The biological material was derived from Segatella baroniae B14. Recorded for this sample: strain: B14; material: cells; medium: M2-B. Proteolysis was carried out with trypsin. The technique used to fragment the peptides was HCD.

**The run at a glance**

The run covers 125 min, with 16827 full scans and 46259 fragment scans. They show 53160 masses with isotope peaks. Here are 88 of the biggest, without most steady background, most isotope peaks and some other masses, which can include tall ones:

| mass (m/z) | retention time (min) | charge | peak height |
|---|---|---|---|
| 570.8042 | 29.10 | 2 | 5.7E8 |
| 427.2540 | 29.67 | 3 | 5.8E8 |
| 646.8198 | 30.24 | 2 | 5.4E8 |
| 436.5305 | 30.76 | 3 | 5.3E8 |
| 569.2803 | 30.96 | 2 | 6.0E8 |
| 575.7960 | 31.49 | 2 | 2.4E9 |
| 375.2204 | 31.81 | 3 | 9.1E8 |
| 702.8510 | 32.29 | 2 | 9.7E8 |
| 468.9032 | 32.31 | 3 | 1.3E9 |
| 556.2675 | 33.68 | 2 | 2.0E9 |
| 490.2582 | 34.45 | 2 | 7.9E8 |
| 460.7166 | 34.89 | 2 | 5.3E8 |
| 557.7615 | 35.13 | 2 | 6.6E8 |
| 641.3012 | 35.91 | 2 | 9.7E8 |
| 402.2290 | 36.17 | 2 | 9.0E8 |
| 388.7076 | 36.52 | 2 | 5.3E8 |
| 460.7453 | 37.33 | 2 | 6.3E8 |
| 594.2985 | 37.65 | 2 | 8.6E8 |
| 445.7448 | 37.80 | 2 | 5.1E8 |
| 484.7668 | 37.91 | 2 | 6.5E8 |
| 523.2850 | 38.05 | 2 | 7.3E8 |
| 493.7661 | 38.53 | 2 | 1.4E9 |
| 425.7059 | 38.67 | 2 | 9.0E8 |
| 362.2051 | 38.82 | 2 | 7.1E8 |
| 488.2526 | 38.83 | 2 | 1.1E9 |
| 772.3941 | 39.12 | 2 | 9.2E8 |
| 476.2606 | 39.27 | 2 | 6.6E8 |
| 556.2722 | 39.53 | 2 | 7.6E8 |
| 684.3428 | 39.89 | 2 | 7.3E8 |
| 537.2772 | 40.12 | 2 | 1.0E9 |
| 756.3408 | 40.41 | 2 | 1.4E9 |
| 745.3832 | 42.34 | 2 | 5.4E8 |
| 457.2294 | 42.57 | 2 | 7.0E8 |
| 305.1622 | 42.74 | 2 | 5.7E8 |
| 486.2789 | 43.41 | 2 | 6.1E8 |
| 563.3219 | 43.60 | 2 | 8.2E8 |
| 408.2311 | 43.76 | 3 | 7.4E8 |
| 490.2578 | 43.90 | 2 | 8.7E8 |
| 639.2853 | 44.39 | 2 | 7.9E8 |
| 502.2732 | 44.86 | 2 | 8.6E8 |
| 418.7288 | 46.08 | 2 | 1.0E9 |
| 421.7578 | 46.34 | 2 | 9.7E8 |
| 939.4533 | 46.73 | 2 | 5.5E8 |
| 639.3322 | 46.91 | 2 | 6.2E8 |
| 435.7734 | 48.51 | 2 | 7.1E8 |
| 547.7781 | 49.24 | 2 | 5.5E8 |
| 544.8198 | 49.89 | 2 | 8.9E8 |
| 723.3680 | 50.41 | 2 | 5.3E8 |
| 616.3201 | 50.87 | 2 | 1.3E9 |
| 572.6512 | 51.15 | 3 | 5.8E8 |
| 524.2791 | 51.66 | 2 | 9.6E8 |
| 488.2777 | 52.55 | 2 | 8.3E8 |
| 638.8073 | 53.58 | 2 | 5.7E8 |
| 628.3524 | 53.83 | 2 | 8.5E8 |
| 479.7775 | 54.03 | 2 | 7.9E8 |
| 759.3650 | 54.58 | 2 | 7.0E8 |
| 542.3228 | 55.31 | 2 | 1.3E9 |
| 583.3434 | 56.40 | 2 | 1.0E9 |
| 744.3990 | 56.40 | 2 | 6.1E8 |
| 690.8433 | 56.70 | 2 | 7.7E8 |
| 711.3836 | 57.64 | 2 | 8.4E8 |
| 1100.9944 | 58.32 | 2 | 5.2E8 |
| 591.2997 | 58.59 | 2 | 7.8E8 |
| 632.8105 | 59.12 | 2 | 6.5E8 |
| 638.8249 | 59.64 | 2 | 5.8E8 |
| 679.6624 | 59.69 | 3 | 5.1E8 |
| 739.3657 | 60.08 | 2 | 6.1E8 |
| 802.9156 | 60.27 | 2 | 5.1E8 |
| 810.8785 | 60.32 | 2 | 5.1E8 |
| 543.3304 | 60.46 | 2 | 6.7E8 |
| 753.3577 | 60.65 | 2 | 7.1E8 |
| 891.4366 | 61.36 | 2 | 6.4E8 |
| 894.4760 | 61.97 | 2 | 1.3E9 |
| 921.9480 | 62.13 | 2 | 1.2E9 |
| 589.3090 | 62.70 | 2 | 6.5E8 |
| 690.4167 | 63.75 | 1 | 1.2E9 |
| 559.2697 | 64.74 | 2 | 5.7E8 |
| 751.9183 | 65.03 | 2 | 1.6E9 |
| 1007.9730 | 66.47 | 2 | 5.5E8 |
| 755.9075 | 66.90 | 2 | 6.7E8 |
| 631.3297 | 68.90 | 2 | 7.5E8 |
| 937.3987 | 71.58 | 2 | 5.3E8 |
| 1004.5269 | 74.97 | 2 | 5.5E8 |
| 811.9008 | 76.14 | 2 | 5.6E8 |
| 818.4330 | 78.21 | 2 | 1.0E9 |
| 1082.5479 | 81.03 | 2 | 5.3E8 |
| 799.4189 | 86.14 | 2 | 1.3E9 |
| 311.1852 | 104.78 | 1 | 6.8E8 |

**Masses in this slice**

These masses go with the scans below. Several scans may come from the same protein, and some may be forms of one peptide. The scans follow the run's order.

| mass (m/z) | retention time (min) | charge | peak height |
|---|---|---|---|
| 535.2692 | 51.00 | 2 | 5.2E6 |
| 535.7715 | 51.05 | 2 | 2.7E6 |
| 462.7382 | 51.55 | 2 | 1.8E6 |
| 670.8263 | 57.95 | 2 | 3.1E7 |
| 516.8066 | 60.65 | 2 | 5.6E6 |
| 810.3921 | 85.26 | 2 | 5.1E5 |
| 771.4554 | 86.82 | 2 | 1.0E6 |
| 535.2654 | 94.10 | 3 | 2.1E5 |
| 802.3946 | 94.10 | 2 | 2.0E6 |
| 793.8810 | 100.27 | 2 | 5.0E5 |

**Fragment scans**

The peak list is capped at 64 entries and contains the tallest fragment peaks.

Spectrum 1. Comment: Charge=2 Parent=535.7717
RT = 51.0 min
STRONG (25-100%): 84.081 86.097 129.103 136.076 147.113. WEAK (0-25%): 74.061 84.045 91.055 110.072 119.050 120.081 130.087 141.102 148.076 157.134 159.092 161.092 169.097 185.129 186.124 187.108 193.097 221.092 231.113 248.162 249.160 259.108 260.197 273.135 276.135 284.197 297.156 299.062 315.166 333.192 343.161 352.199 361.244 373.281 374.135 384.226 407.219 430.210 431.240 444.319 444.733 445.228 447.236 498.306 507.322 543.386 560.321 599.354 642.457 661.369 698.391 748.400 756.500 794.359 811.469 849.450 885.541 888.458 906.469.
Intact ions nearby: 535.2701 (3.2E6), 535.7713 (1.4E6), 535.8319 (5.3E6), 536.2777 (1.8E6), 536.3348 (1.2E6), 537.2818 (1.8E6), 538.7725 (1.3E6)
Putative peptide: YGTSTLNWK picked at isotope +1
Match confidence: 99%
Runners-up: none
Labelled peaks: 74.061 is immonium T, 84.081 is immonium K-NH3, 86.097 is immonium L/I, 129.103 is y1-H2O, 130.087 is y1-NH3, 136.076 is immonium Y, 147.113 is y1, 159.092 is immonium W, 193.097 is a2, 221.092 is b2, 333.192 is y2, 430.210 is y3-NH3, 444.733 is y8-H2O^2, 445.228 is y8-NH3^2, 447.236 is y3, 560.321 is y4, 661.369 is y5, 748.400 is y6, 849.450 is y7, 888.458 is y8-H2O, 906.469 is y8

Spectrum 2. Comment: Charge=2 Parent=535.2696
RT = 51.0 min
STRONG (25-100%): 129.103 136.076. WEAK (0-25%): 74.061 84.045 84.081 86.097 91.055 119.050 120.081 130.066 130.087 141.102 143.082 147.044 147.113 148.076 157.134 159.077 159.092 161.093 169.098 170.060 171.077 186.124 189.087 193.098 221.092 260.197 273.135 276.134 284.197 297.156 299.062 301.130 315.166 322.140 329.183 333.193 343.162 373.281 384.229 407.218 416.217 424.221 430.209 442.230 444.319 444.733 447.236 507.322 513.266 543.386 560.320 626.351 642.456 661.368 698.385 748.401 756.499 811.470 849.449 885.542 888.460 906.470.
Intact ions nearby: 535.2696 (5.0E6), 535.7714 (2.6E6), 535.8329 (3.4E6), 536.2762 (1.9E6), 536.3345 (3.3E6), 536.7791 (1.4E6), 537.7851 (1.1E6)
Putative peptide: YGTSTLNWK
Match confidence: 99%
Runners-up: none
Labelled peaks: 74.061 is immonium T, 84.081 is immonium K-NH3, 86.097 is immonium L/I, 129.103 is y1-H2O, 130.087 is y1-NH3, 136.076 is immonium Y, 147.113 is y1, 159.077 is int GT, 159.092 is immonium W, 161.093 is int TS-CO, 171.077 is int TS-H2O, 189.087 is int TS, 193.098 is a2, 221.092 is b2, 273.135 is int NW-CO, 301.130 is int NW, 322.140 is b3, 329.183 is int TLN, 333.193 is y2, 416.217 is int STLN, 430.209 is y3-NH3, 444.733 is y8-H2O^2, 447.236 is y3, 560.320 is y4, 661.368 is y5, 748.401 is y6, 849.449 is y7, 888.460 is y8-H2O, 906.470 is y8
Probable second peptide in the scan: GKENVVALLK [z=2] - 186.124 is b2, 260.197 is y2, 315.166 is b3, 373.281 is y3, 444.319 is y4, 543.386 is y5, 642.456 is y6, 698.385 is b7, 756.499 is y7, 811.470 is b8, 885.542 is y8

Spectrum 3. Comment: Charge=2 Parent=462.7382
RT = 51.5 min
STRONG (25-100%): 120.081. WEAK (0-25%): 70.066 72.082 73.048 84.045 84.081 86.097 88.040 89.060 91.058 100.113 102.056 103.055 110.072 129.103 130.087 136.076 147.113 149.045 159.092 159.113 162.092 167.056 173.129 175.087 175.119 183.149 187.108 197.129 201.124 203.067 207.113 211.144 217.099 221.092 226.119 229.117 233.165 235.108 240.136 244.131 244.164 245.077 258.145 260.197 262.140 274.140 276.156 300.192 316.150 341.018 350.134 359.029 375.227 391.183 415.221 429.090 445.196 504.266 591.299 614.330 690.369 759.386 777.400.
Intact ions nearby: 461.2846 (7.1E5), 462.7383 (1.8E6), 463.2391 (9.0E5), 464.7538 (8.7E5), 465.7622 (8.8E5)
Putative peptide: FSVSLDEK
Match confidence: 99%
Runners-up: none
Labelled peaks: 72.082 is immonium V, 84.045 is immonium E-H2O, 84.081 is immonium K-NH3, 86.097 is immonium L/I, 88.040 is immonium D, 102.056 is immonium E, 120.081 is immonium F, 129.103 is y1-H2O, 130.087 is y1-NH3, 147.113 is y1, 159.113 is int SV-CO, 173.129 is int SL-CO, 187.108 is int SV, 201.124 is int SL, 207.113 is a2, 217.099 is b2-H2O, 229.117 is int LD, 235.108 is b2, 245.077 is int DE, 258.145 is y2-H2O, 274.140 is int SVS, 276.156 is y2, 300.192 is int VSL, 316.150 is int SLD, 391.183 is y3, 415.221 is int VSLD, 445.196 is int SLDE, 504.266 is y4, 591.299 is y5, 690.369 is y6, 759.386 is y7-H2O, 777.400 is y7

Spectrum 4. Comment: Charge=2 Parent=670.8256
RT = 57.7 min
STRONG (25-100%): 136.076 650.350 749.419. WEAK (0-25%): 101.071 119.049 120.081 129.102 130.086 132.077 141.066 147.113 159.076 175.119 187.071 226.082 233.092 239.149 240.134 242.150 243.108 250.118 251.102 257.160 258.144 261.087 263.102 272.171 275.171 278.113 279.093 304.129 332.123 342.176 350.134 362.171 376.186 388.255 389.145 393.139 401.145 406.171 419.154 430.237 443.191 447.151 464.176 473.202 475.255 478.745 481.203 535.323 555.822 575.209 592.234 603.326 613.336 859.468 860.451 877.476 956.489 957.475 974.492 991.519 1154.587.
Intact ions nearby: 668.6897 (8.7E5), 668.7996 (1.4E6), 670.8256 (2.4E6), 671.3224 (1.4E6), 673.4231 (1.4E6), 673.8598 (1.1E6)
Putative peptide: ADYNQVDFLQK
Match confidence: 99%
Runners-up: none
Labelled peaks: 101.071 is immonium Q, 120.081 is immonium F, 129.102 is y1-H2O, 130.086 is y1-NH3, 136.076 is immonium Y, 147.113 is y1, 159.076 is a2, 187.071 is b2, 242.150 is int LQ, 243.108 is int NQ, 250.118 is int YN-CO, 257.160 is y2-H2O, 258.144 is y2-NH3, 263.102 is int DF, 275.171 is y2, 278.113 is int YN, 332.123 is b3-H2O, 342.176 is int NQV, 350.134 is b3, 362.171 is int VDF, 376.186 is int DFL, 388.255 is y3, 393.139 is int DYN, 406.171 is int YNQ, 430.237 is y7-H2O^2, 447.151 is b4-NH3, 464.176 is b4, 475.255 is int VDFL, 535.323 is y4, 575.209 is b5-NH3, 592.234 is b5, 650.350 is y5, 749.419 is y6, 859.468 is y7-H2O, 860.451 is y7-NH3, 877.476 is y7, 974.492 is y8-NH3, 991.519 is y8, 1154.587 is y9

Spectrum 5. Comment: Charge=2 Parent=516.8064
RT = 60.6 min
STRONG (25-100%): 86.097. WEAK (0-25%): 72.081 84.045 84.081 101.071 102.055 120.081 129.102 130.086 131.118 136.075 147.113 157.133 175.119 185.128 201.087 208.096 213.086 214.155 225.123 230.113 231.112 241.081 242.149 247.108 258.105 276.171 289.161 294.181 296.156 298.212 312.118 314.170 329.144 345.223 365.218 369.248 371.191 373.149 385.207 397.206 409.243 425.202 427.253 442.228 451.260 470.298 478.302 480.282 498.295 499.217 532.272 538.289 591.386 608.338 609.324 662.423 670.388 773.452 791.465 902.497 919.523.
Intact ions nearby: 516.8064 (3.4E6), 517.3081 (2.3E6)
Putative peptide: IQEAIIAFK
Match confidence: 99%
Runners-up: none
Labelled peaks: 84.045 is immonium E-H2O, 84.081 is immonium K-NH3, 86.097 is immonium L/I, 101.071 is immonium Q, 102.055 is immonium E, 120.081 is immonium F, 129.102 is y1-H2O, 130.086 is y1-NH3, 147.113 is y1, 157.133 is int AI-CO, 185.128 is int AI, 201.087 is int EA, 214.155 is a2, 225.123 is b2-NH3, 230.113 is int QE-CO, 242.149 is b2, 258.105 is int QE, 276.171 is y2-H2O, 294.181 is y2, 298.212 is int AII, 314.170 is int EAI, 329.144 is int QEA, 365.218 is y3, 369.248 is int AIIA, 371.191 is b3, 425.202 is b4-NH3, 427.253 is int EAII, 442.228 is b4, 451.260 is y8-H2O^2, 478.302 is y4, 538.289 is b5-NH3, 591.386 is y5, 662.423 is y6, 773.452 is y7-H2O, 791.465 is y7, 902.497 is y8-NH3, 919.523 is y8

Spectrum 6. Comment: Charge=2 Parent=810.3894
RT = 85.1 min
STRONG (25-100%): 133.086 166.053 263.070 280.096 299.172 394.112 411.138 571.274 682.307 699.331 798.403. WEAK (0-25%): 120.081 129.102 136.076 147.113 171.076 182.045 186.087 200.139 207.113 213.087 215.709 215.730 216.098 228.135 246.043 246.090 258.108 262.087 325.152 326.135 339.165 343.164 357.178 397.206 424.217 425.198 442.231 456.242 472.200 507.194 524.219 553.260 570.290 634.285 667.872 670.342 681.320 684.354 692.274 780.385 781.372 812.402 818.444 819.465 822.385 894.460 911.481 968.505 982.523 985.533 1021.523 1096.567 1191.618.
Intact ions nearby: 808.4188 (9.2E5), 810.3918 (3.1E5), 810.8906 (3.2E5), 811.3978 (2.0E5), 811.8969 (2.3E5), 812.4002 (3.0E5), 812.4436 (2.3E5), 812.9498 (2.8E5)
Putative peptide: QVDVQEVLGQIMNM(+15.99)
Match confidence: 99%
Runners-up: none
Labelled peaks: 166.053 is y1, 186.087 is int GQ, 200.139 is a2, 216.098 is y2-CH4SO, 228.135 is b2, 246.090 is int MN, 258.108 is int QE, 262.087 is y2-H2O, 263.070 is y2-NH3, 280.096 is y2, 299.172 is int LGQ, 325.152 is b3-H2O, 326.135 is b3-NH3, 339.165 is int VQE-H2O, 343.164 is b3, 357.178 is int VQE, 394.112 is y3-NH3, 411.138 is y3, 424.217 is b4-H2O, 442.231 is b4, 456.242 is int VQEV, 507.194 is y4-NH3, 524.219 is y4, 553.260 is b5-NH3, 570.290 is b5, 681.320 is b6-H2O, 682.307 is b6-NH3, 692.274 is y6-NH3, 699.331 is b6, 780.385 is b7-H2O, 781.372 is b7-NH3, 798.403 is b7, 822.385 is y7, 894.460 is b8-NH3, 911.481 is b8, 968.505 is b9, 1096.567 is b10

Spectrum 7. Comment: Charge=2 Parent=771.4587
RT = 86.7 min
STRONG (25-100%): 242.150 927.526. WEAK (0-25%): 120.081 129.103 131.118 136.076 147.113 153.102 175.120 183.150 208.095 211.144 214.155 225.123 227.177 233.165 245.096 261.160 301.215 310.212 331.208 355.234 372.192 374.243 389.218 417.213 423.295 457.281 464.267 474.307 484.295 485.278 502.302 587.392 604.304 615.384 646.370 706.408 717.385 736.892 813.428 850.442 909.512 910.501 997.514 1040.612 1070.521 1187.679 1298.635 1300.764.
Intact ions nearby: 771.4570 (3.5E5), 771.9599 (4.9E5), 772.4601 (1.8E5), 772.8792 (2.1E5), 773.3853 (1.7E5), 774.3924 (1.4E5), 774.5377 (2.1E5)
Putative peptide: IQLFIPILGSEVGR
Match confidence: 99%
Runners-up: none
Labelled peaks: 120.081 is immonium F, 175.120 is y1, 183.150 is int IP-CO, 211.144 is int IP, 214.155 is a2, 225.123 is b2-NH3, 227.177 is int IL, 233.165 is int LF-CO, 242.150 is b2, 261.160 is int LF, 331.208 is y3, 355.234 is b3, 374.243 is int LFI, 389.218 is int QLF, 464.267 is y9^2, 474.307 is a4, 484.295 is b4-H2O, 485.278 is b4-NH3, 502.302 is b4, 587.392 is a5, 604.304 is y6, 615.384 is b5, 706.408 is y13-NH3^2, 717.385 is y7, 909.512 is y9-H2O, 910.501 is y9-NH3, 927.526 is y9, 1040.612 is y10, 1187.679 is y11, 1300.764 is y12

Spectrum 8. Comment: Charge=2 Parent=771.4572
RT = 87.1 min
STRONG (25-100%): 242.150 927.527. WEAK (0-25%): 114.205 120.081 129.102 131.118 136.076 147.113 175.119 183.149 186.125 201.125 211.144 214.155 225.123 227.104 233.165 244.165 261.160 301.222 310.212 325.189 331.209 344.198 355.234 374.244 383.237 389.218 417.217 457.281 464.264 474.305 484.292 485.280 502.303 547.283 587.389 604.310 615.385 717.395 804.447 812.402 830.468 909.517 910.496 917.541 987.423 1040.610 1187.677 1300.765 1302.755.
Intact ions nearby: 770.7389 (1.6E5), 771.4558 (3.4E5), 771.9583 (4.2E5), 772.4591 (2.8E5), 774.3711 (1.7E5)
Same precursor as scan 7 and at about the same time. Recurring here: that scan's y3, y6, y7, y9, y9^2, y10, y11 and y12.
Putative peptide: IQLFIPILGSEVGR
Match confidence: 99%
Runners-up: none
Labelled peaks: 120.081 is immonium F, 175.119 is y1, 183.149 is int IP-CO, 211.144 is int IP, 214.155 is a2, 225.123 is b2-NH3, 233.165 is int LF-CO, 242.150 is b2, 261.160 is int LF, 331.209 is y3, 355.234 is b3, 374.244 is int LFI, 389.218 is int QLF, 464.264 is y9^2, 474.305 is a4, 484.292 is b4-H2O, 485.280 is b4-NH3, 502.303 is b4, 547.283 is y5, 587.389 is a5, 604.310 is y6, 615.385 is b5, 717.395 is y7, 830.468 is y8, 909.517 is y9-H2O, 910.496 is y9-NH3, 927.527 is y9, 1040.610 is y10, 1187.677 is y11, 1300.765 is y12

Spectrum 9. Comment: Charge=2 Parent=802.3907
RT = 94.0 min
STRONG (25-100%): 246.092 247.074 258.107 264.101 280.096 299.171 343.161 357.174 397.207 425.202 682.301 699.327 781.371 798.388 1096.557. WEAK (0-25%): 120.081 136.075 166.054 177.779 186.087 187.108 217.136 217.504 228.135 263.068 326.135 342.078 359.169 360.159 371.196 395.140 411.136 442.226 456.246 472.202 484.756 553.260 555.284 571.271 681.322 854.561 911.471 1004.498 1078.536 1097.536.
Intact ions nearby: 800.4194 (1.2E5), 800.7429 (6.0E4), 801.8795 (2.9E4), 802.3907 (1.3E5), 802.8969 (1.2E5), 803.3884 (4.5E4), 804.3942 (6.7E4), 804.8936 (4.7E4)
Relative to scan 6, the neutral mass is about 16.00 Da lighter. Shared peaks include scan 6's b2, b3, b4, b6, b7, b8 and b10. Shifted by that mass: that scan's y2 to 264.101, y3 to 395.140.
Putative peptide: QVDVQEVLGQIMNM
Match confidence: 99%
Runners-up: none
Labelled peaks: 186.087 is int GQ, 228.135 is b2, 246.092 is y2-H2O, 247.074 is y2-NH3, 258.107 is int QE, 264.101 is y2, 299.171 is int LGQ, 326.135 is b3-NH3, 343.161 is b3, 357.174 is int VQE, 395.140 is y3, 425.202 is b4-NH3, 442.226 is b4, 456.246 is int VQEV, 472.202 is int DVQE, 553.260 is b5-NH3, 681.322 is b6-H2O, 682.301 is b6-NH3, 699.327 is b6, 781.371 is b7-NH3, 798.388 is b7, 911.471 is b8, 1078.536 is b10-H2O, 1096.557 is b10

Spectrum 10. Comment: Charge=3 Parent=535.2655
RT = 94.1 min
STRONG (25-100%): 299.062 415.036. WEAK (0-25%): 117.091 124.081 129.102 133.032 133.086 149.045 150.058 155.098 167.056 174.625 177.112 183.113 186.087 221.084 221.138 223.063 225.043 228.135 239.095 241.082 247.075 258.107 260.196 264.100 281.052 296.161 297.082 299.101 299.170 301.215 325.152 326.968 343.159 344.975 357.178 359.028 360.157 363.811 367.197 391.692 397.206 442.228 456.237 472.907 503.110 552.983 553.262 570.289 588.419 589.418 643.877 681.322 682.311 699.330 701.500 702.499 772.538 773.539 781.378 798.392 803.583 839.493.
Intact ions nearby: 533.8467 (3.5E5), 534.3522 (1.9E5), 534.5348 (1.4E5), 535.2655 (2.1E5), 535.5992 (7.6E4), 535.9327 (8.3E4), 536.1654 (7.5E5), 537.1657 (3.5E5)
The same neutral mass as scan 9, in a different charge state and at about the same time. The peaks in common include that scan's b2, b3, b4, b6, b7 and y2.
Putative peptide: QVDVQEVLGQIMNM
Match confidence: 90%
Runners-up: none
Labelled peaks: 150.058 is y1, 228.135 is b2, 247.075 is y2-NH3, 264.100 is y2, 325.152 is b3-H2O, 343.159 is b3, 442.228 is b4, 553.262 is b5-NH3, 570.289 is b5, 681.322 is b6-H2O, 682.311 is b6-NH3, 699.330 is b6, 781.378 is b7-NH3, 798.392 is b7

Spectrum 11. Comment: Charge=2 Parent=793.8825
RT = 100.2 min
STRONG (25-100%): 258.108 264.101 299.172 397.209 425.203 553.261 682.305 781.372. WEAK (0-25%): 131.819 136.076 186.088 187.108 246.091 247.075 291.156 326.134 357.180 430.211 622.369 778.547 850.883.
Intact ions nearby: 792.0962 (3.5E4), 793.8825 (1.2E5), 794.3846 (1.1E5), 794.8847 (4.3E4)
Relative to scan 9, the neutral mass is about 17.02 Da lighter. Recurring here: that scan's y2. Shifted by that mass: scan 9's b4 to 425.203, b6 to 682.305, b7 to 781.372.
Putative peptide: (-17.03)-QVDVQEVLGQIMNM
Match confidence: 90%
Runners-up: none
Labelled peaks: 186.088 is int GQ, 246.091 is y2-H2O, 247.075 is y2-NH3, 258.108 is int QE, 264.101 is y2, 299.172 is int LGQ, 326.134 is b3, 357.180 is int VQE, 397.209 is a4, 425.203 is b4, 430.211 is int GQIM, 553.261 is b5, 682.305 is b6, 781.372 is b7

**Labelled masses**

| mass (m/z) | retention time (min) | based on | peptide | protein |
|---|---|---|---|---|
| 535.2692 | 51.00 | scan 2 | YGTSTLNWK | Putative lipoprotein (D8DU84) |
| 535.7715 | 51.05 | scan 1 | YGTSTLNWK picked at isotope +1 | Putative lipoprotein (D8DU84) |
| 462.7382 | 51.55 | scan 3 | FSVSLDEK | Putative lipoprotein (D8DU84) |
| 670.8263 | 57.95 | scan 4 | ADYNQVDFLQK | Putative lipoprotein (D8DU84) |
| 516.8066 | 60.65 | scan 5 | IQEAIIAFK | Putative lipoprotein (D8DU84) |
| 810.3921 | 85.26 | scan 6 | QVDVQEVLGQIMNM(+15.99) | Putative lipoprotein (D8DU84) |
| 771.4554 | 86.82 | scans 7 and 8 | IQLFIPILGSEVGR | Putative lipoprotein (D8DU84) |
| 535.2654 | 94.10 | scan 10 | QVDVQEVLGQIMNM | Putative lipoprotein (D8DU84) |
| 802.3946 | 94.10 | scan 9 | QVDVQEVLGQIMNM | Putative lipoprotein (D8DU84) |
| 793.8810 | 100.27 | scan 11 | (-17.03)-QVDVQEVLGQIMNM | Putative lipoprotein (D8DU84) |

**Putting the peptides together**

- Scans 1, 2, 3, 4, 5, 6, 7, 8, 9, 10 and 11: 6 peptides of Putative lipoprotein (PBR_2359, D8DU84, Segatella baroniae). These scans cover residues 103-116, 137-147, 179-186, 212-220, 224-232 and 290-303 of its 303 residues.